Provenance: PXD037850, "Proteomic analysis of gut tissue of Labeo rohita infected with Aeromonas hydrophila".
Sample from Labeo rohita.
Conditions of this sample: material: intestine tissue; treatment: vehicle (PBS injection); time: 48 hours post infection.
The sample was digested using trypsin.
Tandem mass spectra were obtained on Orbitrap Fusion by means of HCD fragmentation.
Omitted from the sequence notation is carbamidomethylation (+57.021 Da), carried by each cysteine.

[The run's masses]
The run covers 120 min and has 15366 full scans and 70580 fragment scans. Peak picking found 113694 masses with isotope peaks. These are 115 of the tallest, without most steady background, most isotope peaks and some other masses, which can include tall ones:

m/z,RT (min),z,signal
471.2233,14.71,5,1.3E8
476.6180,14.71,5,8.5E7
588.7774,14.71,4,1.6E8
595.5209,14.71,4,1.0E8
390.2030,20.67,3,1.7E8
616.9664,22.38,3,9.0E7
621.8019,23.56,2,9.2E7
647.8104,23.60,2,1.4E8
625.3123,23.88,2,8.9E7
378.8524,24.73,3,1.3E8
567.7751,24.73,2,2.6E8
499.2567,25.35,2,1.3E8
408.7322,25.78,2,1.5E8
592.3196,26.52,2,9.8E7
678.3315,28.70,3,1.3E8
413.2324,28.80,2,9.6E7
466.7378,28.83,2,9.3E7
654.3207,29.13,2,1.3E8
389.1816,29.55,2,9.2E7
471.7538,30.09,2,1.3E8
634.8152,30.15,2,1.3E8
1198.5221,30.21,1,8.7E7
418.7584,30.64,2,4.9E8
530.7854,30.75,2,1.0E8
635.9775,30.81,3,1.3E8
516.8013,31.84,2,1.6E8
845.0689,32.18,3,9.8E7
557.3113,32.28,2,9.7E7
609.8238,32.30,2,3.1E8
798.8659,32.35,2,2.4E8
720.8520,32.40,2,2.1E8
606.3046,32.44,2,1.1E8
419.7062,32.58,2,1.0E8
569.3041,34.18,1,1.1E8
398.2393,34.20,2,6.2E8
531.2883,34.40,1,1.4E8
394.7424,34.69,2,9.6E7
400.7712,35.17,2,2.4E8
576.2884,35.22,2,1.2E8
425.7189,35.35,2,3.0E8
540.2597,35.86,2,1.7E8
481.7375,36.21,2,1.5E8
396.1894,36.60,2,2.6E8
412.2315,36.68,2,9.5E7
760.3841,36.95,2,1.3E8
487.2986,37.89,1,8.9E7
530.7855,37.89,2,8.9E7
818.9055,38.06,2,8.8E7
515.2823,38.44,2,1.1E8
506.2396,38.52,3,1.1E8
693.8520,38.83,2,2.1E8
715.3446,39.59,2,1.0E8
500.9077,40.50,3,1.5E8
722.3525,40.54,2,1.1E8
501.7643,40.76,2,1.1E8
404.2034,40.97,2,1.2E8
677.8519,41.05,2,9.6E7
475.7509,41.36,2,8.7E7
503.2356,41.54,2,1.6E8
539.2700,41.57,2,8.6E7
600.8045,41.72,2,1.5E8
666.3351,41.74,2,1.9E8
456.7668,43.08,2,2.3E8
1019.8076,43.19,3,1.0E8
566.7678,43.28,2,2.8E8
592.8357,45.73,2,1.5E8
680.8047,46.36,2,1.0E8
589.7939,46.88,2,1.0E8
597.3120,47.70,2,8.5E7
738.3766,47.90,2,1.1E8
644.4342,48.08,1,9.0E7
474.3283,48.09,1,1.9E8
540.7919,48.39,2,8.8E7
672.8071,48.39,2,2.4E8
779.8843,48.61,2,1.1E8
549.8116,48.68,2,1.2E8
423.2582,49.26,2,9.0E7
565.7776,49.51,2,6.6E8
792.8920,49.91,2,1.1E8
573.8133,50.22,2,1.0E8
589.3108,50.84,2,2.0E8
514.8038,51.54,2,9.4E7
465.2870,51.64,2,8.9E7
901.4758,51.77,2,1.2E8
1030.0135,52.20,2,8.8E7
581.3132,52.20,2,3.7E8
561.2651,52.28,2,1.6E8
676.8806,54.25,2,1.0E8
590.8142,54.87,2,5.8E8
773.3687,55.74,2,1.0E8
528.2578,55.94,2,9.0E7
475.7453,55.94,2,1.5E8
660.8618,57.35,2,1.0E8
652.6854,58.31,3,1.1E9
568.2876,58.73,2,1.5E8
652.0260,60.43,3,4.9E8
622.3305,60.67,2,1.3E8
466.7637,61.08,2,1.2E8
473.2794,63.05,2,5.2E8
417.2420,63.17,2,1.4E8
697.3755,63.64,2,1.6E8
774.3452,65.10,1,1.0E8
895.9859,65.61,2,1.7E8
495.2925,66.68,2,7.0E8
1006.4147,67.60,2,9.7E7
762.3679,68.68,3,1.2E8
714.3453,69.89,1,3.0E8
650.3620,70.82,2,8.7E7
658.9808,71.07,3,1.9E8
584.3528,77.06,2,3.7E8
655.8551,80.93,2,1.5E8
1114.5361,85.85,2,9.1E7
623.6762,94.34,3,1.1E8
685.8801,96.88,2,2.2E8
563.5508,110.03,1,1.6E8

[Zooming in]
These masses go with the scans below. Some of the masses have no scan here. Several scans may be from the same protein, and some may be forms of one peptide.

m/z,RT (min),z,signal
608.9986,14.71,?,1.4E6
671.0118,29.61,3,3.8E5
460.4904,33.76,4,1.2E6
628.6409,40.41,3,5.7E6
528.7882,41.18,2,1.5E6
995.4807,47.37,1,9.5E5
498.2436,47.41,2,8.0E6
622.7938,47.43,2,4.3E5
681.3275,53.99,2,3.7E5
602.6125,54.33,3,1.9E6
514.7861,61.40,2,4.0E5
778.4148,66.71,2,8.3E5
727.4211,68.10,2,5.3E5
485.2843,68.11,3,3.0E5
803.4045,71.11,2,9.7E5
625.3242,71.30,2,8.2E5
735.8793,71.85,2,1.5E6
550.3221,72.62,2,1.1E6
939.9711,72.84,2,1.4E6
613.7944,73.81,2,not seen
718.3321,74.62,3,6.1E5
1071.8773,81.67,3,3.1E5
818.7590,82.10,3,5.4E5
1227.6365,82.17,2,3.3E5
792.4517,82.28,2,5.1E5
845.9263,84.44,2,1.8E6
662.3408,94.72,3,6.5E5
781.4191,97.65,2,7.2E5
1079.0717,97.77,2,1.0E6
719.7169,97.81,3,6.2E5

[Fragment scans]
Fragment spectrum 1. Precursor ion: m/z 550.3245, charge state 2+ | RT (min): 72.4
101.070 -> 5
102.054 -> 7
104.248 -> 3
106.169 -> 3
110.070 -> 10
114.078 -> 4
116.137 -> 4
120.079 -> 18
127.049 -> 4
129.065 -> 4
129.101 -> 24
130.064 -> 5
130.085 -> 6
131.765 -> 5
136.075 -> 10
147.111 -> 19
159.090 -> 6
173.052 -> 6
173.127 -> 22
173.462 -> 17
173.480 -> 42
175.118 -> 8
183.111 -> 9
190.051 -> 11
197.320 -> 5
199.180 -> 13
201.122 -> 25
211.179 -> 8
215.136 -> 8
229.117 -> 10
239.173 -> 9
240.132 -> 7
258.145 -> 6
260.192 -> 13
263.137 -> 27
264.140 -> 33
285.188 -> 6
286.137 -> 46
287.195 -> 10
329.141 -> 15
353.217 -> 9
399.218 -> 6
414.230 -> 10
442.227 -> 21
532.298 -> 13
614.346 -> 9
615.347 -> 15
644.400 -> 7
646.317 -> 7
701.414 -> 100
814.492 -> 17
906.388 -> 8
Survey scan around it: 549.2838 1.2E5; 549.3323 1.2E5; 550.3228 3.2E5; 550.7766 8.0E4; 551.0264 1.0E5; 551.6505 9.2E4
Fragment assignments: 147.111 = y1 +K; 260.192 = y2 +I; 644.400 = y6; 701.414 = y7 +G; 814.492 = y8 +I; 173.052 = b2 +GD; 286.137 = b3 +L; 399.218 = b4 +I; 129.101 = y1-18; 130.085 = y1-17; 285.188 = y5-18^2; 258.145 = a3; 329.141 = int GGVD
Putative IDs:
#1 GDLIGGVDIIK (confidence 95%)
Protein: Glutaredoxin-3 (ROHU_012058, A0A498LFT5)

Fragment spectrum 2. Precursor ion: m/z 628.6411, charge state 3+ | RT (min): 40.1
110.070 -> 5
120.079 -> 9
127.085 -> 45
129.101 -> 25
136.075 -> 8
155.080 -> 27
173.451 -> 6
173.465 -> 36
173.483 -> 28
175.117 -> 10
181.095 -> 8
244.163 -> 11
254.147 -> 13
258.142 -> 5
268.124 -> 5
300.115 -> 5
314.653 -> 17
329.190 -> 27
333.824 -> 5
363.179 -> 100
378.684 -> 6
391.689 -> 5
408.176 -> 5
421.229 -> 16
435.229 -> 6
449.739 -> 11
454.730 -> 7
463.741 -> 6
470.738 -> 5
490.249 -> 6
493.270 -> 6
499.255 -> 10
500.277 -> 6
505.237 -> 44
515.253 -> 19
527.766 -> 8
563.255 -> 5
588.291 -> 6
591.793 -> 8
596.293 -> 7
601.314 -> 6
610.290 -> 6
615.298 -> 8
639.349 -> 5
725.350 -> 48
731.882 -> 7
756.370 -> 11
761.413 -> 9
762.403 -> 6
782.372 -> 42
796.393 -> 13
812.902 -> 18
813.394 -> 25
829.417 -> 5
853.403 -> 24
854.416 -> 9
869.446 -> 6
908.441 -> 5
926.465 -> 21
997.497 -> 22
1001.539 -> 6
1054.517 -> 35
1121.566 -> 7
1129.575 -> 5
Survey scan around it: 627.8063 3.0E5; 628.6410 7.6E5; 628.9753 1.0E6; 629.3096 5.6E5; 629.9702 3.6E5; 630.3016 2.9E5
Fragment assignments: none
Putative IDs: no reliable match

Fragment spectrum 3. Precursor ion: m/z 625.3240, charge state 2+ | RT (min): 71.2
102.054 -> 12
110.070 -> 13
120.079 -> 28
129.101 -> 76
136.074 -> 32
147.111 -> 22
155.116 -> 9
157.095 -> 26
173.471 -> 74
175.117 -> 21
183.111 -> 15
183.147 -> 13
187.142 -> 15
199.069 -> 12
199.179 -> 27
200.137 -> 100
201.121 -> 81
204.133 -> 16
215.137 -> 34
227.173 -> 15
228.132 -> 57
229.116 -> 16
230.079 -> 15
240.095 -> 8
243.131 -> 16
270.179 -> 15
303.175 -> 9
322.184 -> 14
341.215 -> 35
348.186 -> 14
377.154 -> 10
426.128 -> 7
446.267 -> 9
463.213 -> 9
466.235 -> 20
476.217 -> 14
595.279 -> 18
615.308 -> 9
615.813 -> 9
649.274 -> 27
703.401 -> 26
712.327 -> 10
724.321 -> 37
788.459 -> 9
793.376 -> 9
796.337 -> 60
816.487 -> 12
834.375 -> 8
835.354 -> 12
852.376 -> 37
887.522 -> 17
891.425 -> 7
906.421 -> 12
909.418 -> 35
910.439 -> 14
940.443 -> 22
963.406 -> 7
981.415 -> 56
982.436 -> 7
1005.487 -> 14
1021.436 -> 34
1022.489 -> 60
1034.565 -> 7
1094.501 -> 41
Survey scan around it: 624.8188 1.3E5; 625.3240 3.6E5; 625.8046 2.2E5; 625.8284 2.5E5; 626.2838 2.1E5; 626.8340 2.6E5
Fragment assignments: 147.111 = y1 +K; 204.133 = y2 +G; 348.186 = y4 +GS; 463.213 = y5 +D; 649.274 = y7 +GE; 796.337 = y8 +F; 909.418 = y9 +L; 1022.489 = y10 +L; 228.132 = b2 +NI; 341.215 = b3 +L; 129.101 = y1-18; 891.425 = y9-18; 1005.487 = y10-17; 200.137 = a2; 102.054 = imm(E); 120.079 = imm(F)
Putative IDs:
#1 NILLFGEDGSGK (confidence 99%)
Protein: Dynein light intermediate chain (ROHU_010072, A0A498LWA9)

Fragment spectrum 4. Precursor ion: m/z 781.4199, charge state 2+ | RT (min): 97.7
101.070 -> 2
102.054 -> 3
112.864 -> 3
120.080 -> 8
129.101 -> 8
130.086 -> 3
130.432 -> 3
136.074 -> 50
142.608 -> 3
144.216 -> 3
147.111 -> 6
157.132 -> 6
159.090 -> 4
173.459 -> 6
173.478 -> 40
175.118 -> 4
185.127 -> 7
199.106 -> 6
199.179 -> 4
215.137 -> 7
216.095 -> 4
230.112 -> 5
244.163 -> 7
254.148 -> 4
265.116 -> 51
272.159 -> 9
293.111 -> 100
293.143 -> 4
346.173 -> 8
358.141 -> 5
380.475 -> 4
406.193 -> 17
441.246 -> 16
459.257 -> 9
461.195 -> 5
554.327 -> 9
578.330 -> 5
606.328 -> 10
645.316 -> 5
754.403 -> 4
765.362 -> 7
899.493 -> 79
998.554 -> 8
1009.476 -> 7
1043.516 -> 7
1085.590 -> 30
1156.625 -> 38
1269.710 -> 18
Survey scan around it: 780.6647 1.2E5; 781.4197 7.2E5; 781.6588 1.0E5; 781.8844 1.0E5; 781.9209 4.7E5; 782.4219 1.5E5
Fragment assignments: 147.111 = y1 +K; 441.246 = y3 +FF; 554.327 = y4 +L; 899.493 = y7 +PTF; 998.554 = y8 +V; 1085.590 = y9 +S; 1156.625 = y10 +A; 1269.710 = y11 +I; 293.111 = b2 +YE; 406.193 = b3 +I; 129.101 = y1-18; 130.086 = y1-17; 645.316 = b6-18; 265.116 = a2; 157.132 = int IA-28; 185.127 = int IA; 199.106 = int PT; 254.148 = int IAS-18; 272.159 = int IAS; 346.173 = int PTF; 459.257 = int PTFL; 102.054 = imm(E); 120.080 = imm(F); 136.074 = imm(Y)
Putative IDs:
#1 YEIASVPTFLFFK (confidence 99%)
Protein: Glutaredoxin-3 (ROHU_012058, A0A498LFT5)

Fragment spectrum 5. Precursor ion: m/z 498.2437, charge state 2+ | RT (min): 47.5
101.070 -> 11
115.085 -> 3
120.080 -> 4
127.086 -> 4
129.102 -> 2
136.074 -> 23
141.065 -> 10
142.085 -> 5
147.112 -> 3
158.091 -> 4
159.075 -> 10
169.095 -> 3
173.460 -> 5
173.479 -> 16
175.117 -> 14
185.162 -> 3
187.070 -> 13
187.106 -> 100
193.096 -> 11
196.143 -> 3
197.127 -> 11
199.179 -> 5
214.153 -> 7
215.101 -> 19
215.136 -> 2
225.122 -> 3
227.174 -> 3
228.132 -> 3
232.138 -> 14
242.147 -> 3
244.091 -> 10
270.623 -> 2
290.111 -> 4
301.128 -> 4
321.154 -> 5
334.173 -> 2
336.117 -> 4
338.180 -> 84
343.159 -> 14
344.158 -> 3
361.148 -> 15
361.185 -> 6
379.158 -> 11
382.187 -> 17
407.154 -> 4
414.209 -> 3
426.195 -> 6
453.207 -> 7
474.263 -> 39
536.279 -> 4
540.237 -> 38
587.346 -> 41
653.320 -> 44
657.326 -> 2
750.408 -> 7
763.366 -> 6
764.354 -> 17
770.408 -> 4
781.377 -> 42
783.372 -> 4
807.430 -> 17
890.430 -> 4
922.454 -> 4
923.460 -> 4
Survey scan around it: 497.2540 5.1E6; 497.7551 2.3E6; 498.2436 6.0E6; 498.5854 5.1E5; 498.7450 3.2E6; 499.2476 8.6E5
Fragment assignments: 175.117 = y1 +R; 338.180 = y2 +Y; 453.207 = y3 +D; 540.237 = y4 +S; 270.623 = y4^2; 653.320 = y5 +L; 781.377 = y6 +Q; 215.101 = b2 +DV; 343.159 = b3 +Q; 158.091 = y1-17; 321.154 = y2-17; 763.366 = y6-18; 764.354 = y6-17; 382.187 = y6-18^2; 187.106 = a2; 214.153 = int QL-28; 228.132 = int VQ; 242.147 = int QL; 101.070 = imm(Q); 136.074 = imm(Y)
Putative IDs:
#1 DVQLSDYR (confidence 99%)
Protein: Peroxiredoxin-2 (NKEF-B, A0A498LM50)

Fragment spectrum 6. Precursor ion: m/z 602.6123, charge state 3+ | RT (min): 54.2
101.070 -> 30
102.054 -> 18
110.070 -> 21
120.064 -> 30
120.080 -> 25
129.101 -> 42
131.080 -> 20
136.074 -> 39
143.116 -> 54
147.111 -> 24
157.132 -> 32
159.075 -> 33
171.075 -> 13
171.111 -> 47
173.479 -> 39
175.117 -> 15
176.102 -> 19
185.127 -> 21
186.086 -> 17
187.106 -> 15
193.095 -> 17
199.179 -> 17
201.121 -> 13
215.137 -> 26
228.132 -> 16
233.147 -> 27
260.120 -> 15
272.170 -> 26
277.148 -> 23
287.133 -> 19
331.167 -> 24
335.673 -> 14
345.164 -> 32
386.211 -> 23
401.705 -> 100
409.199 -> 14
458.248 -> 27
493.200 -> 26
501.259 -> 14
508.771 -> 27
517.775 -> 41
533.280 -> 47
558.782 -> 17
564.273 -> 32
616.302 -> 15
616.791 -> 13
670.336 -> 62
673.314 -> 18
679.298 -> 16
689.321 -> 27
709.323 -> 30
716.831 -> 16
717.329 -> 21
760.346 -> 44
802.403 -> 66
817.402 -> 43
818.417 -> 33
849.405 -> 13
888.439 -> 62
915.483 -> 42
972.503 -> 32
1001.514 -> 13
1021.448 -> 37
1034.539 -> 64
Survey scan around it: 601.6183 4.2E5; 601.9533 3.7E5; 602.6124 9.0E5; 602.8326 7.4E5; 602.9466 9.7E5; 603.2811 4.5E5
Fragment assignments: 175.117 = y1 +R; 272.170 = y2 +P; 386.211 = y3 +N; 533.280 = y4 +F; 670.336 = y5 +H; 335.673 = y5^2; 817.402 = y6 +F; 409.199 = y6^2; 888.439 = y7 +A; 1001.514 = y8 +I; 501.259 = y8^2; 558.782 = y9^2 +D; 616.302 = y10^2 +D; 673.314 = y11^2 +N; 716.831 = y12^2 +S; 760.346 = y13^2 +S; 159.075 = b2 +TG; 287.133 = b3 +Q; 131.080 = a2; 101.070 = imm(Q); 110.070 = imm(H); 120.080 = imm(F); 717.329 = y12^2 isotope
Putative IDs:
#1 TGQSSNDDIAFHFNPR (confidence 99%)
Protein: Galectin-4 (H4Q32_014152, A0ABQ8LTT7)

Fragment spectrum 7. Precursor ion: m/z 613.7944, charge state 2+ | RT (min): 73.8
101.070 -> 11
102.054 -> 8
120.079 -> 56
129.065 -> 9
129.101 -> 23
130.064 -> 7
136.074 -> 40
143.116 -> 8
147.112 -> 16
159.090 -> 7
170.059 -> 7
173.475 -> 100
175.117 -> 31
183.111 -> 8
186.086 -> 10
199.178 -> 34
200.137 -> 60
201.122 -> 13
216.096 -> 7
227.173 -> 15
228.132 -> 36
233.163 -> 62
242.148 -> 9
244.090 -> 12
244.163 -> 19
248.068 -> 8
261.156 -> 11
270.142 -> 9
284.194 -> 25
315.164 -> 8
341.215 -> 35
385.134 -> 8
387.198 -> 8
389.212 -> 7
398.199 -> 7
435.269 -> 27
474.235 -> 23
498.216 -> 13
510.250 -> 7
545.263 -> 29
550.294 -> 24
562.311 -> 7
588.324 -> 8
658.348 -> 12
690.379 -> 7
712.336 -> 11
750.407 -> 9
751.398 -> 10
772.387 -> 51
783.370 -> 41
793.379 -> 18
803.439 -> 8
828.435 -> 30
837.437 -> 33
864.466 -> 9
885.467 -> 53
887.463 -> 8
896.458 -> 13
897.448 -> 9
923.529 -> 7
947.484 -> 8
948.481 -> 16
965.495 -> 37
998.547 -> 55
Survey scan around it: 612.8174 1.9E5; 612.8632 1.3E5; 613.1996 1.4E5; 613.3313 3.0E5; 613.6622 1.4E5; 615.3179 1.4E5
Fragment assignments: 175.117 = y1 +R; 712.336 = y5; 783.370 = y6 +A; 896.458 = y7 +L; 129.065 = b2 +AG; 244.090 = b3 +D; 101.070 = a2; 216.096 = a3; 120.079 = imm(F)
Putative IDs:
#1 AGDSLAQDFFR (confidence 99%)
Protein: 3-hydroxyisobutyryl-CoA hydrolase (ROHU_017055, A0A498NHU6)

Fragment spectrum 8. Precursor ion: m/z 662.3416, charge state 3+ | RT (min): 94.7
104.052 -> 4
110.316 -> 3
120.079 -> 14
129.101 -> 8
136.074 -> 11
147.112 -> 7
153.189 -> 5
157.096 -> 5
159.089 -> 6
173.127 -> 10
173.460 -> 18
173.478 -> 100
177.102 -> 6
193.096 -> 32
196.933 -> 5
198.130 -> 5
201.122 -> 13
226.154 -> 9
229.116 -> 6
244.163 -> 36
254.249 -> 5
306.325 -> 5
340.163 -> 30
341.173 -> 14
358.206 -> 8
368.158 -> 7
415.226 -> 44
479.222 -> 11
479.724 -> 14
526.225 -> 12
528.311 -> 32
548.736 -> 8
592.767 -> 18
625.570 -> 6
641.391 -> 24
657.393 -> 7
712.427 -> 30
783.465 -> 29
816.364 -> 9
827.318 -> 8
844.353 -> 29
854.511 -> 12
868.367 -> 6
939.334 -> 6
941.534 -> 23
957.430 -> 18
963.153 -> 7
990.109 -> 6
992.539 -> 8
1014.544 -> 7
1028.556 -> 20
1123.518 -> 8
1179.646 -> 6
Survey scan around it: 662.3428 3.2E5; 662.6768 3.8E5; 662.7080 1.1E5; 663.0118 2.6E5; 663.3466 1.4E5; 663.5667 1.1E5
Fragment assignments: none
Putative IDs: none found

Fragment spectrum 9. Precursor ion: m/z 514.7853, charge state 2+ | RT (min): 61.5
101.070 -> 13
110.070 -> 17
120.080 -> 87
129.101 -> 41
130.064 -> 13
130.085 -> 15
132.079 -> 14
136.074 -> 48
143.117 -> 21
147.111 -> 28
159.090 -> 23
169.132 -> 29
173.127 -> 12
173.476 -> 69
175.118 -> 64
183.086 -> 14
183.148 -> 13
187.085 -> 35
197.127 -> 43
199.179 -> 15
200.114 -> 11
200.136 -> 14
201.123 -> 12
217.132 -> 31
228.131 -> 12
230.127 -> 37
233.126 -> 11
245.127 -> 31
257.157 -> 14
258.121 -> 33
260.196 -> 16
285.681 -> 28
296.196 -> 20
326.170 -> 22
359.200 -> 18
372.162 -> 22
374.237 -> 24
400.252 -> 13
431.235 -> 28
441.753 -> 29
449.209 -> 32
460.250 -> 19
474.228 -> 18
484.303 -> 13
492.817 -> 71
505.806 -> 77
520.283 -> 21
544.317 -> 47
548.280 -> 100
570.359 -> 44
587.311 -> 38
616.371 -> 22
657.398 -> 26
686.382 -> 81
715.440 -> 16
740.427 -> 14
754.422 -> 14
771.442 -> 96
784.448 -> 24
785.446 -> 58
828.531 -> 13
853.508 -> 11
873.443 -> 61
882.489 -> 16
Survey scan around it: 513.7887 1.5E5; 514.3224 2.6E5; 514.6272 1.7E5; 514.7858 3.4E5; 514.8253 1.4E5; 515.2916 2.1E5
Fragment assignments: 175.118 = y1 +R; 431.235 = y3 +QQ; 544.317 = y4 +L; 657.398 = y5 +L; 771.442 = y6 +N; 258.121 = b2 +AW; 372.162 = b3 +N; 754.422 = y6-17; 230.127 = a2; 101.070 = imm(Q); 159.090 = imm(W)
Putative IDs:
#1 AWNLLQQR (confidence 99%)
Protein: Bifunctional coenzyme A synthase (ROHU_035847, A0A498L3R0)
Likely also present: FPVVLDSPR, 2+, precursor 515.29. Ions: 245.127 = b2; 359.200 = y3; 474.228 = y4; 587.311 = y5; 686.382 = y6; 785.446 = y7

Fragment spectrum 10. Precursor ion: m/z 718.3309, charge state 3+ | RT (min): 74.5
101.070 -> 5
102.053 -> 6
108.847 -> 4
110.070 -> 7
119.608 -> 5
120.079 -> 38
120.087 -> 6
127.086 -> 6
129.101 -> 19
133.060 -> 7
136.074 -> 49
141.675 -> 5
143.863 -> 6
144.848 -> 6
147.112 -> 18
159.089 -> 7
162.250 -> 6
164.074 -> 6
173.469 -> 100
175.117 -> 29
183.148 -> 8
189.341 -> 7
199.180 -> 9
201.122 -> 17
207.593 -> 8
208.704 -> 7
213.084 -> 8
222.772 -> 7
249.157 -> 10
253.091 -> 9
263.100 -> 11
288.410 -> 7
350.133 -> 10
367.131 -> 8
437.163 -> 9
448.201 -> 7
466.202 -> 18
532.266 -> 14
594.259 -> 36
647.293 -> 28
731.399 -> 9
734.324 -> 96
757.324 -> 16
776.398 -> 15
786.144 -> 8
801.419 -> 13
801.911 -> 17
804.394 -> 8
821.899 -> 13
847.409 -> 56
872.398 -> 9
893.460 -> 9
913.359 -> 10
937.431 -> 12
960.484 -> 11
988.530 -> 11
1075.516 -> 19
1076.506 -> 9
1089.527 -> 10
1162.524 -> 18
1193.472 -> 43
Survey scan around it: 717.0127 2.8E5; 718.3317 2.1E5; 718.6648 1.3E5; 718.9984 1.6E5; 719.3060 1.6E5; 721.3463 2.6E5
Fragment assignments: 175.117 = y1 +R; 532.266 = y4 +EEV; 647.293 = y5 +D; 734.324 = y6 +S; 847.409 = y7 +L; 960.484 = y8 +I; 1075.516 = y9 +D; 253.091 = b2 +DH; 367.131 = b3 +N; 466.202 = b4 +V; 594.259 = b5 +Q; 757.324 = b6 +Y; 1193.472 = b10; 913.359 = b8-18; 201.122 = int LS; 263.100 = int FD; 350.133 = int SFD; 437.163 = int SSFD; 101.070 = imm(Q); 102.053 = imm(E); 110.070 = imm(H); 120.079 = imm(F); 136.074 = imm(Y)
Putative IDs:
#1 DHNVQYSSFDILSDEEVR (confidence 99%)
Protein: Glutaredoxin-3 (ROHU_012058, A0A498LFT5)

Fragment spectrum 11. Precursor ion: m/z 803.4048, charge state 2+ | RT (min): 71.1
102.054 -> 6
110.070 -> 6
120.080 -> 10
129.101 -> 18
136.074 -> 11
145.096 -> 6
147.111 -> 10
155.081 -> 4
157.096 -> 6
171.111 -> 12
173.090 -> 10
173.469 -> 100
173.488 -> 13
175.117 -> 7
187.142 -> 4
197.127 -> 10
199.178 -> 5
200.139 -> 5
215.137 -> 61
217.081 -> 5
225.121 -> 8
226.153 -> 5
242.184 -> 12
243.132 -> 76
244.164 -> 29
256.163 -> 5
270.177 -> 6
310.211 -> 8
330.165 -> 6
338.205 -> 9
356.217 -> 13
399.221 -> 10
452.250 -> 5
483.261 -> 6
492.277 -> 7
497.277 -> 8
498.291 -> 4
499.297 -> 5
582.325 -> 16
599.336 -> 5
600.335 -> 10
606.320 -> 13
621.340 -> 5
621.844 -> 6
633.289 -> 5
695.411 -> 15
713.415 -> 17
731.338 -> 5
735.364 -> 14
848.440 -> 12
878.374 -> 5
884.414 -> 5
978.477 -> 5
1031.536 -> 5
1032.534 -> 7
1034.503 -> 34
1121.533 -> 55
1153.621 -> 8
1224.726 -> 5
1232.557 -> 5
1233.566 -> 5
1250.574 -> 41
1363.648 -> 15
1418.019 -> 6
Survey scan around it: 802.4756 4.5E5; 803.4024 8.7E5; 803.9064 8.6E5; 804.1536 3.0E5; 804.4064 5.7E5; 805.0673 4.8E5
Fragment assignments: 147.111 = y1 +K; 244.164 = y2 +P; 492.277 = y4 +TF; 606.320 = y5 +N; 735.364 = y6 +E; 848.440 = y7 +L; 1034.503 = y9 +GE; 1121.533 = y10 +S; 1250.574 = y11 +E; 1363.648 = y12 +I; 243.132 = b2 +EL; 356.217 = b3 +I; 129.101 = y1-18; 226.153 = y2-18; 1232.557 = y11-18; 1233.566 = y11-17; 225.121 = b2-18; 338.205 = b3-18; 102.054 = a1; 215.137 = a2; 217.081 = int ES; 330.165 = int IES; 120.080 = imm(F)
Putative IDs:
#1 ELIESGELENTFPK (confidence 99%)
Protein: Glutaredoxin-3 (ROHU_012058, A0A498LFT5)

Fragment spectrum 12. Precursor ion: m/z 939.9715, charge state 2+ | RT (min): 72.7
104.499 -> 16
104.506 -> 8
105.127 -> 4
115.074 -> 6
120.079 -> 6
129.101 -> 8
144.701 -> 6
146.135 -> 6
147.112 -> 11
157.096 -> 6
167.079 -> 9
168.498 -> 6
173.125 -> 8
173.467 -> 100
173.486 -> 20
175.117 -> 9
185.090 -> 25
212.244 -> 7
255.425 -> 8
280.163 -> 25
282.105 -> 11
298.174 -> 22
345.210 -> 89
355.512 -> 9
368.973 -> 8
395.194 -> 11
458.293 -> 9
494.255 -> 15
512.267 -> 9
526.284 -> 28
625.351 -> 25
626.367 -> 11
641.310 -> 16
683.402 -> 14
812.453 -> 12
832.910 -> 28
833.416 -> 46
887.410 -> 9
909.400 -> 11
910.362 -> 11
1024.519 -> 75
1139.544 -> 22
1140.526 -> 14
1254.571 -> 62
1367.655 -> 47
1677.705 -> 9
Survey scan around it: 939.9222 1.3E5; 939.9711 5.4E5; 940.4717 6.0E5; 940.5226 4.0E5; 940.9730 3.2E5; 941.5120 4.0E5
Fragment assignments: 147.112 = y1 +K; 345.210 = y3 +PT; 458.293 = y4 +L; 683.402 = y7 +GPA; 1024.519 = y10 +PDE; 1139.544 = y11 +D; 1254.571 = y12 +D; 1367.655 = y13 +L; 832.910 = y16^2 +PSL; 512.267 = b5; 625.351 = b6 +L; 129.101 = y1-18; 494.255 = b5-18; 157.096 = int PS-28; 167.079 = int PS-18; 185.090 = int PS; 280.163 = int PSL-18; 298.174 = int PSL; 526.284 = int PSLLD; 641.310 = int PSLLDD; 833.416 = y16^2 isotope
Putative IDs:
#1 VDPSLLDDPDEGPALPTK (confidence 99%)
Protein: Protein RER1 (H4Q32_006830, A0ABQ8MEW6)

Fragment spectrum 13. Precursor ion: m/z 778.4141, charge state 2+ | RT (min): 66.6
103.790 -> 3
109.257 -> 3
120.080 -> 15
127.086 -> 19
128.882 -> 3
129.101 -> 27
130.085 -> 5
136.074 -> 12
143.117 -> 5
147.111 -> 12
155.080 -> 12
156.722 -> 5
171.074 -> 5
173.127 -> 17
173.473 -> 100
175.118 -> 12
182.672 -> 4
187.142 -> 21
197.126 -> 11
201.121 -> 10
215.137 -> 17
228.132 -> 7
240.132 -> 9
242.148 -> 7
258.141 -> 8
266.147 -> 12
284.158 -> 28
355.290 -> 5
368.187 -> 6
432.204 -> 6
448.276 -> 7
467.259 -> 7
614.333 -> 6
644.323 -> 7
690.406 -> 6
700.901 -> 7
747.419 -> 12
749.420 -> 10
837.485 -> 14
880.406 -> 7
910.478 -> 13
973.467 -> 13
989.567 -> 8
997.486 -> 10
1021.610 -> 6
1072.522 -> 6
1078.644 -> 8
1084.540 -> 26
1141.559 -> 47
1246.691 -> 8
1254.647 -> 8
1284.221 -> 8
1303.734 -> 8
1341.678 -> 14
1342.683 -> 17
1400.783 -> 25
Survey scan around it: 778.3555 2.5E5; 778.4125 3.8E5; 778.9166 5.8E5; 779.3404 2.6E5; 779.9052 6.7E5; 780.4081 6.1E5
Fragment assignments: 147.111 = y1 +K; 448.276 = y4 +STL; 690.406 = y6 +EL; 747.419 = y7 +G; 910.478 = y8 +Y; 1084.540 = y10 +SS; 1141.559 = y11 +G; 1254.647 = y12 +L; 1341.678 = y13 +S; 215.137 = b2 +IT; 129.101 = y1-18; 130.085 = y1-17; 197.126 = b2-18; 284.158 = b3-18; 187.142 = a2; 240.132 = int SLG-18; 258.141 = int SLG; 136.074 = imm(Y); 1342.683 = y13 isotope
Putative IDs:
#1 ITSLGSSYGELSTLK (confidence 99%)
Protein: Galectin-4 (H4Q32_014152, A0ABQ8LTT7)

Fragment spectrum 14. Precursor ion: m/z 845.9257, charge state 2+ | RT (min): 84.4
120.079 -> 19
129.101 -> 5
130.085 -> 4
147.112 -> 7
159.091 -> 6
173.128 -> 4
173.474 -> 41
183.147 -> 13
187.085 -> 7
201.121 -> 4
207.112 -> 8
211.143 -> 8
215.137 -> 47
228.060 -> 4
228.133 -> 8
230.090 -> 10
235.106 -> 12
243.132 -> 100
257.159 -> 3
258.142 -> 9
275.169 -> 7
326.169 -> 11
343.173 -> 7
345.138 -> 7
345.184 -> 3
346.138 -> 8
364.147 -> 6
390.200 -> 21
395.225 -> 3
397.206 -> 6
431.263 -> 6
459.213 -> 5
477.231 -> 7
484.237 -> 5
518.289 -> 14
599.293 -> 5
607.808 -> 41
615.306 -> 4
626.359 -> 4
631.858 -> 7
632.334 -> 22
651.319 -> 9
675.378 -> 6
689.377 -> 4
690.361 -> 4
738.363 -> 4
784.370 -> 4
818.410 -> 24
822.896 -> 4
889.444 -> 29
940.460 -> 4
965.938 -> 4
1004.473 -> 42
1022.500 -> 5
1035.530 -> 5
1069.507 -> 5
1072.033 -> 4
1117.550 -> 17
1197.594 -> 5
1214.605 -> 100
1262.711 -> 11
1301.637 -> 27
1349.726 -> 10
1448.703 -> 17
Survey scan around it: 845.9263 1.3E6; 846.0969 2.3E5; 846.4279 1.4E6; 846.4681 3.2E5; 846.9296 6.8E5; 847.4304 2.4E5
Fragment assignments: 147.112 = y1 +K; 275.169 = y2 +Q; 518.289 = y5 +SGV; 632.334 = y6 +N; 818.410 = y7 +W; 889.444 = y8 +A; 1004.473 = y9 +D; 1117.550 = y10 +L; 1214.605 = y11 +P; 607.808 = y11^2; 1301.637 = y12 +S; 651.319 = y12^2; 1448.703 = y13 +F; 243.132 = b2 +IE; 390.200 = b3 +F; 477.231 = b4 +S; 129.101 = y1-18; 130.085 = y1-17; 257.159 = y2-18; 258.142 = y2-17; 615.306 = y6-17; 599.293 = y11-17^2; 215.137 = a2; 183.147 = int PL-28; 207.112 = int FS-28; 211.143 = int PL; 228.133 = int VQ; 235.106 = int FS; 326.169 = int PLD; 346.138 = int EFS-18; 364.147 = int EFS; 397.206 = int PLDA; 120.079 = imm(F); 159.091 = imm(W)
Putative IDs:
#1 IEFSPLDAWNSGVQK (confidence 99%)
Protein: MICOS complex subunit MIC13 (ROHU_017313, A0A498NH70)

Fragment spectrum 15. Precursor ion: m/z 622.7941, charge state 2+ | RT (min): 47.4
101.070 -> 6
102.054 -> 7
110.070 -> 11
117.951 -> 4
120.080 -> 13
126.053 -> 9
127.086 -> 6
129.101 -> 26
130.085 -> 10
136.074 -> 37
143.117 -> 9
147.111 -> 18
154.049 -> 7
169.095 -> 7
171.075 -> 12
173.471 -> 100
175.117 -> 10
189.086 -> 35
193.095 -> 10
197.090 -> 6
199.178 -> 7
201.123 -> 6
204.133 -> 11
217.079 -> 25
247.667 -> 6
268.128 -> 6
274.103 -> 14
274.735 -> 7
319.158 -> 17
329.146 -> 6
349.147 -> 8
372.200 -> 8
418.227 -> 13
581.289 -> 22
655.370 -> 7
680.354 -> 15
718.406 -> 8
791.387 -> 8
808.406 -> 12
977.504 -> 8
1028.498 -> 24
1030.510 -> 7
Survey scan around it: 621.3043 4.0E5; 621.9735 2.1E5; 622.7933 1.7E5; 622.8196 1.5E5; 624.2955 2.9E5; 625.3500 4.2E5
Fragment assignments: 147.111 = y1 +K; 204.133 = y2 +G; 319.158 = y3 +N[+0.9840]; 418.227 = y4 +V; 581.289 = y5 +Y; 680.354 = y6 +V; 808.406 = y7 +Q; 1028.498 = y9 +GY; 217.079 = b2 +SE; 274.103 = b3 +G; 129.101 = y1-18; 130.085 = y1-17; 791.387 = y7-17; 189.086 = a2; 349.147 = int GYQ; 101.070 = imm(Q); 102.054 = imm(E); 136.074 = imm(Y)
Putative IDs:
#1 SEGYQVYVN[+0.9840]GK (confidence 99%)
Protein: Galectin-4 (H4Q32_014152, A0ABQ8LTT7)

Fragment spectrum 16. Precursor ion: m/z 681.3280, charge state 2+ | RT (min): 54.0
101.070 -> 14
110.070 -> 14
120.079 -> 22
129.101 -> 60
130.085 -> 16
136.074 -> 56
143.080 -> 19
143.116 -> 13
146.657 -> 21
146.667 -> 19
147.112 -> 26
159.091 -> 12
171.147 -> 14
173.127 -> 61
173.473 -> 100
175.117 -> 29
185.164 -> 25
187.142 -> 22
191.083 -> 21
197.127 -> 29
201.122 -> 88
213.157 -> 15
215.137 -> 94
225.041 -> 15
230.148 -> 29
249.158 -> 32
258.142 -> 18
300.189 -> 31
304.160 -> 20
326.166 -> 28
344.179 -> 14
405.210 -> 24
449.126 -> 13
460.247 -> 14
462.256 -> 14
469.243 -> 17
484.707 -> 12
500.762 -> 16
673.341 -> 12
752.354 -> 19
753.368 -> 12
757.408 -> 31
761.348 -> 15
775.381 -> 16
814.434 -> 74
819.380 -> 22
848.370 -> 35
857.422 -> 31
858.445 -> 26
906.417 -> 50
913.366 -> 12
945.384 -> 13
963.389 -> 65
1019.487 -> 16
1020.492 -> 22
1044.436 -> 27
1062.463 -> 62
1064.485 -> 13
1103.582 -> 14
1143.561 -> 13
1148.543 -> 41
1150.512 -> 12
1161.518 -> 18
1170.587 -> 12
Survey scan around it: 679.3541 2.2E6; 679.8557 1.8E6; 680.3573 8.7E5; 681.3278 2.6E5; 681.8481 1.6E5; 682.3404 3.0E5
Fragment assignments: 175.117 = y1 +R; 460.247 = y4 +DLG; 848.370 = y8; 963.389 = y9 +D; 1062.463 = y10 +V; 1161.518 = y11 +V; 201.122 = b2 +SL; 300.189 = b3 +V; 945.384 = y9-18; 1044.436 = y10-18; 173.127 = a2
Putative IDs:
#1 SLVVDSGEDDLGR (confidence 99%)
Protein: protein kinase C (ROHU_007515, A0A498MI54)

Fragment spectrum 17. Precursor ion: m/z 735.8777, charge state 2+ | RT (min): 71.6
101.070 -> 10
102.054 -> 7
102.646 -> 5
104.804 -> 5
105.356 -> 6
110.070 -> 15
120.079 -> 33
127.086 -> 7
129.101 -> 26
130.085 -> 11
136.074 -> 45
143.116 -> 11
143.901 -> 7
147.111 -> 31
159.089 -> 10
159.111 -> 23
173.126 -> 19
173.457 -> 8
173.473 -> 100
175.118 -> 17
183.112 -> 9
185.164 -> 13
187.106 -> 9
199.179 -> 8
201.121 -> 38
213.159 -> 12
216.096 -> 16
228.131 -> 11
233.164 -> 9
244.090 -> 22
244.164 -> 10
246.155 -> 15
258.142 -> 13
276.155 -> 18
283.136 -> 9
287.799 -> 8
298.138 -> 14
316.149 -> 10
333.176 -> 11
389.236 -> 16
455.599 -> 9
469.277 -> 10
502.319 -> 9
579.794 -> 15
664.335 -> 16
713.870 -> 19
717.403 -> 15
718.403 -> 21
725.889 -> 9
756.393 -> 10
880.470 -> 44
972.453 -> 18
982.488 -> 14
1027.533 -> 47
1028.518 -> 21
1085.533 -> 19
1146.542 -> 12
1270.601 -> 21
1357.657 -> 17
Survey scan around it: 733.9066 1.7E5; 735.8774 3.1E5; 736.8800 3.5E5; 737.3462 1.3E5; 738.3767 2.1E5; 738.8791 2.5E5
Fragment assignments: 147.111 = y1 +K; 276.155 = y2 +E; 389.236 = y3 +I; 502.319 = y4 +L; 717.403 = y6 +NT; 880.470 = y7 +Y; 1027.533 = y8 +F; 1270.601 = y10 +DQ; 1357.657 = y11 +S; 201.121 = b2 +LS; 316.149 = b3 +D; 129.101 = y1-18; 130.085 = y1-17; 258.142 = y2-18; 183.112 = b2-18; 298.138 = b3-18; 173.126 = a2; 101.070 = imm(Q); 102.054 = imm(E); 120.079 = imm(F); 136.074 = imm(Y)
Putative IDs:
#1 LSDQFYNTLIEK (confidence 99%)
Protein: Programmed cell death protein 6 (ROHU_019437, A0A498MR44)

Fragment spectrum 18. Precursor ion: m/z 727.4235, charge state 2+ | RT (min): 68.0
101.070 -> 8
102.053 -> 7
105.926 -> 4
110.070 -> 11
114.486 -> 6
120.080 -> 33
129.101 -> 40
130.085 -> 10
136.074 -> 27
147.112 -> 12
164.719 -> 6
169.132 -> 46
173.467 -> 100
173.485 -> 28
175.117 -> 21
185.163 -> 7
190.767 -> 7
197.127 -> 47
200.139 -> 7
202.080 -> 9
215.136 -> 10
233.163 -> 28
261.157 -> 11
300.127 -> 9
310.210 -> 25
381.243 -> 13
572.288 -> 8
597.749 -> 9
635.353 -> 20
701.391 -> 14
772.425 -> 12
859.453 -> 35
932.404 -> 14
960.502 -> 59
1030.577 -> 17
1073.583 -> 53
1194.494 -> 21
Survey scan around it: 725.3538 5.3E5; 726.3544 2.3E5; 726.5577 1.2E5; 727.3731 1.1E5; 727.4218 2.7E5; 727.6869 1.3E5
Fragment assignments: 175.117 = y1 +R; 701.391 = y6; 772.425 = y7 +A; 859.453 = y8 +S; 960.502 = y9 +T; 1073.583 = y10 +L; 635.353 = y12^2 +PV; 381.243 = b4; 310.210 = int PVL; 101.070 = imm(Q); 102.053 = imm(E)
Putative IDs:
#1 IAPVLTSAAQVVER (confidence 99%)
Protein: Bifunctional coenzyme A synthase (ROHU_035847, A0A498L3R0)

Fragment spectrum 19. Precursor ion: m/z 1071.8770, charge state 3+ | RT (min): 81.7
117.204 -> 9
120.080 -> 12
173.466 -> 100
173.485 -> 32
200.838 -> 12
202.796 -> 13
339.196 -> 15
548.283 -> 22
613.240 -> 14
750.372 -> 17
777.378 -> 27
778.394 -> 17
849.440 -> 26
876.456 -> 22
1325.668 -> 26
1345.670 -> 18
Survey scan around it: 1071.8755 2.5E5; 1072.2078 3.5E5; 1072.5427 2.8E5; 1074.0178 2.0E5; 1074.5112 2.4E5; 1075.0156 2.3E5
Fragment assignments: 548.283 = y4; 876.456 = y7 +VTQ; 750.372 = b7; 849.440 = b8 +V; 1325.668 = b12; 120.080 = imm(F)
Putative IDs:
#1 LSHSPEVVLTDFPIQDSGQSSLVTQCLQK (confidence 60%)
Protein: Bifunctional coenzyme A synthase (ROHU_035847, A0A498L3R0), if the peptide is right

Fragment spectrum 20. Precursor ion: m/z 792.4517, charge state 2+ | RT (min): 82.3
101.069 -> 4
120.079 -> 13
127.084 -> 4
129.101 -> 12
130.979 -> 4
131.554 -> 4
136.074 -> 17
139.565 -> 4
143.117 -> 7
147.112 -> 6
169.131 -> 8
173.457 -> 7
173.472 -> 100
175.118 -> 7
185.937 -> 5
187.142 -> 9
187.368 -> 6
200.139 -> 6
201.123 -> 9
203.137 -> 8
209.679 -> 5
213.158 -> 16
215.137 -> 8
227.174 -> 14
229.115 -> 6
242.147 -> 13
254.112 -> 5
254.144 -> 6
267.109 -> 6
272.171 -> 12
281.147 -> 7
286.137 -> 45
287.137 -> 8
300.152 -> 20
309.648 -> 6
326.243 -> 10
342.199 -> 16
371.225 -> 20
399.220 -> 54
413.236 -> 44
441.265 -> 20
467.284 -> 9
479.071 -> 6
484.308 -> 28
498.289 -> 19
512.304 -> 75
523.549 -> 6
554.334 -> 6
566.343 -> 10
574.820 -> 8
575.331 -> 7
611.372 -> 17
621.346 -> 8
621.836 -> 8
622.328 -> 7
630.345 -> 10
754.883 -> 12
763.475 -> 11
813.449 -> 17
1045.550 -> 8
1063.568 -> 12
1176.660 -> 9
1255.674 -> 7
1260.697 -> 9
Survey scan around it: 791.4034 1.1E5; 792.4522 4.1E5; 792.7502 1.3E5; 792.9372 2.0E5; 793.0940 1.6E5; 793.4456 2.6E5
Fragment assignments: none
Putative IDs: no confident match

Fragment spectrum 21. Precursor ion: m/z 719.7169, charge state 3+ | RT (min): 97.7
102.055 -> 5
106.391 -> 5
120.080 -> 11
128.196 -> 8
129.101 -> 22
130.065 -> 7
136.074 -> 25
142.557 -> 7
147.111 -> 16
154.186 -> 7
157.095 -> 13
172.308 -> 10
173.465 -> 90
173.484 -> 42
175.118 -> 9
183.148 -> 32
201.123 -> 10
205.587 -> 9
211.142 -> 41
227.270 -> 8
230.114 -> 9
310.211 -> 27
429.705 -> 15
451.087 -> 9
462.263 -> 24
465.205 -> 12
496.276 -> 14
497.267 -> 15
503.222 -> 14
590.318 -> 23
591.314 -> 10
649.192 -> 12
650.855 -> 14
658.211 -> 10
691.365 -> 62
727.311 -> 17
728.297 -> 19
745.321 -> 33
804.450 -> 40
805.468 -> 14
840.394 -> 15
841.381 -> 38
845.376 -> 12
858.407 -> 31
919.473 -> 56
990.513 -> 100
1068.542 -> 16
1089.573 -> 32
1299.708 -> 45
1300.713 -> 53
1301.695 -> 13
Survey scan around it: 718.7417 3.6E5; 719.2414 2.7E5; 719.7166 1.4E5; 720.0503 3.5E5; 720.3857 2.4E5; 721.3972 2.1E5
Fragment assignments: 175.118 = y1 +R; 462.263 = y4 +SIS; 590.318 = y5 +Q; 691.365 = y6 +T; 804.450 = y7 +L; 919.473 = y8 +D; 990.513 = y9 +A; 1089.573 = y10 +V; 1299.708 = y12 +PL; 745.321 = b8; 858.407 = b9 +I; 1068.542 = b11 +PL; 727.311 = b8-18; 728.297 = b8-17; 840.394 = b9-18; 841.381 = b9-17; 183.148 = int IP-28; 201.123 = int SI; 211.142 = int IP; 310.211 = int PLV; 1300.713 = y12 isotope
Putative IDs:
#1 QGGLGSMNIPLVADLTQSISR (confidence 99%)
Protein: Peroxiredoxin-2 (NKEF-B, A0A498LM50)

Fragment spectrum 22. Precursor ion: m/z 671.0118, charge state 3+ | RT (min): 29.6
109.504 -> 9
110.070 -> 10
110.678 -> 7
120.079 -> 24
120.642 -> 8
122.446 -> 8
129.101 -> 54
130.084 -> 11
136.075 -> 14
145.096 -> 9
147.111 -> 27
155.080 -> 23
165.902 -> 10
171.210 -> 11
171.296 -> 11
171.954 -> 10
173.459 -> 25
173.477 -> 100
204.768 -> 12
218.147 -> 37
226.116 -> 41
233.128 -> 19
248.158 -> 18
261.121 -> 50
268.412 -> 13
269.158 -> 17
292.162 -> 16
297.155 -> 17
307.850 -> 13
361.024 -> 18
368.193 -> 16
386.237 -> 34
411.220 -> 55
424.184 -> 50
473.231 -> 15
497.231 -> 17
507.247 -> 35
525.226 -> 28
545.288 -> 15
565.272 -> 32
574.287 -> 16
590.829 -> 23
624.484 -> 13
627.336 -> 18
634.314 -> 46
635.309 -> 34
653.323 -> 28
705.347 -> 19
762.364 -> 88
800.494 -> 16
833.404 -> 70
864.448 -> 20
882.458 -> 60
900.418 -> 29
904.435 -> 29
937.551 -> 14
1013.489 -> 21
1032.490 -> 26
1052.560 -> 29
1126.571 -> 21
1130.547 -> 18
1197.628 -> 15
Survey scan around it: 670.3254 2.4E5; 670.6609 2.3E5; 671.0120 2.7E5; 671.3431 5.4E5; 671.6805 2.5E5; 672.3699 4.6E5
Fragment assignments: 147.111 = y1 +K; 218.147 = y2 +A; 634.314 = y7; 705.347 = y8 +A; 762.364 = y9 +G; 833.404 = y10 +A; 904.435 = y11 +A; 1032.490 = y13 +GA; 565.272 = y14^2 +P; 386.237 = b4; 627.336 = b7 +PGS; 882.458 = b10 +PGT; 129.101 = y1-18; 130.084 = y1-17; 473.231 = y5-17; 635.309 = y16-18^2; 269.158 = b3-18; 864.448 = b10-18; 545.288 = b13-18^2; 226.116 = int PGA; 497.231 = int PGSPGT
Putative IDs:
#1 KTGVPGSPGTPGAAAGAGSQGSAK (confidence 90%)
Protein: Dynein light intermediate chain (ROHU_010072, A0A498LWA9)

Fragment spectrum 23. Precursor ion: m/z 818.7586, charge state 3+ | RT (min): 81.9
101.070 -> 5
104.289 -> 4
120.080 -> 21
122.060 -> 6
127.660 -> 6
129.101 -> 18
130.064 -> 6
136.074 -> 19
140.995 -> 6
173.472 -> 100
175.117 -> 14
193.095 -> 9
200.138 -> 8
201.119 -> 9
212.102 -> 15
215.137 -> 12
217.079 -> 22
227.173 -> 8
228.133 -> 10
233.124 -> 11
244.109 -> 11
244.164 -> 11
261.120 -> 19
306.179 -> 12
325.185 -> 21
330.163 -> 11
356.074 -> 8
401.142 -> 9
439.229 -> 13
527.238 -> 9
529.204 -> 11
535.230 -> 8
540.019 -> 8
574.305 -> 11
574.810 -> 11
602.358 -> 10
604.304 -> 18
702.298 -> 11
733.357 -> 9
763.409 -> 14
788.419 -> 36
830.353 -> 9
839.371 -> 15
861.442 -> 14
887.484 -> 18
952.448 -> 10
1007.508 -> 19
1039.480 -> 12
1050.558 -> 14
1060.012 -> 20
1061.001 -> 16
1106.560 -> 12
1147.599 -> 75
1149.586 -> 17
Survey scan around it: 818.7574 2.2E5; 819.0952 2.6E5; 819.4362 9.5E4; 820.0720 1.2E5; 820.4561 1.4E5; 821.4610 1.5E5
Fragment assignments: 175.117 = y1 +R; 602.358 = y6; 788.419 = y8 +GE; 887.484 = y9 +V; 1050.558 = y10 +Y; 1147.599 = y11 +P; 574.305 = y11^2; 217.079 = b2 +SE; 330.163 = b3 +I; 527.238 = b5-18; 228.133 = int GGL; 325.185 = int QPV; 439.229 = int PVQN; 101.070 = imm(Q); 136.074 = imm(Y); 574.810 = y11^2 isotope
Putative IDs:
#1 SEISQPVQNPNLPYVGEISGGLR (confidence 90%)
Protein: Galectin-4 (H4Q32_014152, A0ABQ8LTT7)

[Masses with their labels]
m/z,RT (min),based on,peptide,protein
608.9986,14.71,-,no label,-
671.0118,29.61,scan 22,KTGVPGSPGTPGAAAGAGSQGSAK,Dynein light intermediate chain (A0A498LWA9)
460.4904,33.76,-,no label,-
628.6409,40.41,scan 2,no label,-
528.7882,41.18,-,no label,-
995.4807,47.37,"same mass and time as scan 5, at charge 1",DVQLSDYR,NKEF-B
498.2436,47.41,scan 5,DVQLSDYR,NKEF-B
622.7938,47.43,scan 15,SEGYQVYVN[+0.9840]GK,Galectin-4 (A0ABQ8LTT7)
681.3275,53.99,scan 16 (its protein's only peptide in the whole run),SLVVDSGEDDLGR,protein kinase C (A0A498MI54) (rests on one peptide)
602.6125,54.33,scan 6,TGQSSNDDIAFHFNPR,Galectin-4 (A0ABQ8LTT7)
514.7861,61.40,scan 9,AWNLLQQR,Bifunctional coenzyme A synthase (A0A498L3R0)
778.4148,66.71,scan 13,ITSLGSSYGELSTLK,Galectin-4 (A0ABQ8LTT7)
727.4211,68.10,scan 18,IAPVLTSAAQVVER,Bifunctional coenzyme A synthase (A0A498L3R0)
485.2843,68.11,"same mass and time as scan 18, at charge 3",IAPVLTSAAQVVER,Bifunctional coenzyme A synthase (A0A498L3R0)
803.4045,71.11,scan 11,ELIESGELENTFPK,Glutaredoxin-3 (A0A498LFT5)
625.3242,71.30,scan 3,NILLFGEDGSGK,Dynein light intermediate chain (A0A498LWA9)
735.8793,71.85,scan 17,LSDQFYNTLIEK,Programmed cell death protein 6 (A0A498MR44)
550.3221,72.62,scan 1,GDLIGGVDIIK,Glutaredoxin-3 (A0A498LFT5)
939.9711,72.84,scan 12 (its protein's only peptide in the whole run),VDPSLLDDPDEGPALPTK,Protein RER1 (A0ABQ8MEW6) (rests on one peptide)
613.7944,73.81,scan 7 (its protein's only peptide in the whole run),AGDSLAQDFFR,3-hydroxyisobutyryl-CoA hydrolase (A0A498NHU6) (rests on one peptide)
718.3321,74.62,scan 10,DHNVQYSSFDILSDEEVR,Glutaredoxin-3 (A0A498LFT5)
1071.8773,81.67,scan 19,LSHSPEVVLTDFPIQDSGQSSLVTQCLQK (uncertain),"Bifunctional coenzyme A synthase (A0A498L3R0), if the peptide is right"
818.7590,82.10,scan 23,SEISQPVQNPNLPYVGEISGGLR,Galectin-4 (A0ABQ8LTT7)
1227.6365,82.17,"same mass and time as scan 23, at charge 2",SEISQPVQNPNLPYVGEISGGLR,Galectin-4 (A0ABQ8LTT7)
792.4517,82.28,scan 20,no label,-
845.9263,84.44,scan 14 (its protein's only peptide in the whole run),IEFSPLDAWNSGVQK,MICOS complex subunit MIC13 (A0A498NH70) (rests on one peptide)
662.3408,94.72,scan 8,no label,-
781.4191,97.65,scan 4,YEIASVPTFLFFK,Glutaredoxin-3 (A0A498LFT5)
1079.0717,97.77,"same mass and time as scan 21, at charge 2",QGGLGSMNIPLVADLTQSISR,NKEF-B
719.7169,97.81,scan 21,QGGLGSMNIPLVADLTQSISR,NKEF-B

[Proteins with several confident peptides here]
- Scans 1, 4, 10 and 11: 4 peptides of Glutaredoxin-3 (ROHU_012058, A0A498LFT5). These scans cover residues 59-71, 150-167, 197-210 and 288-298 of its 1437 residues.
- Scans 3 and 22: 2 peptides of Dynein light intermediate chain (ROHU_010072, A0A498LWA9). These scans cover residues 52-63 and 401-424 of its 684 residues.
- Scans 5 and 21: 2 peptides of Peroxiredoxin-2 (NKEF-B, A0A498LM50). These scans cover residues 27-34 and 93-113 of its 197 residues.
- Scans 6, 13, 15 and 23: 4 peptides of Galectin-4 (H4Q32_014152, A0ABQ8LTT7). These scans cover residues 190-205, 245-255 and 302-339 of its 2028 residues.
- Scans 9 and 18: 2 peptides of Bifunctional coenzyme A synthase (ROHU_035847, A0A498L3R0). These scans cover residues 22-35 and 539-546 of its 558 residues. Scan 19 may belong here too.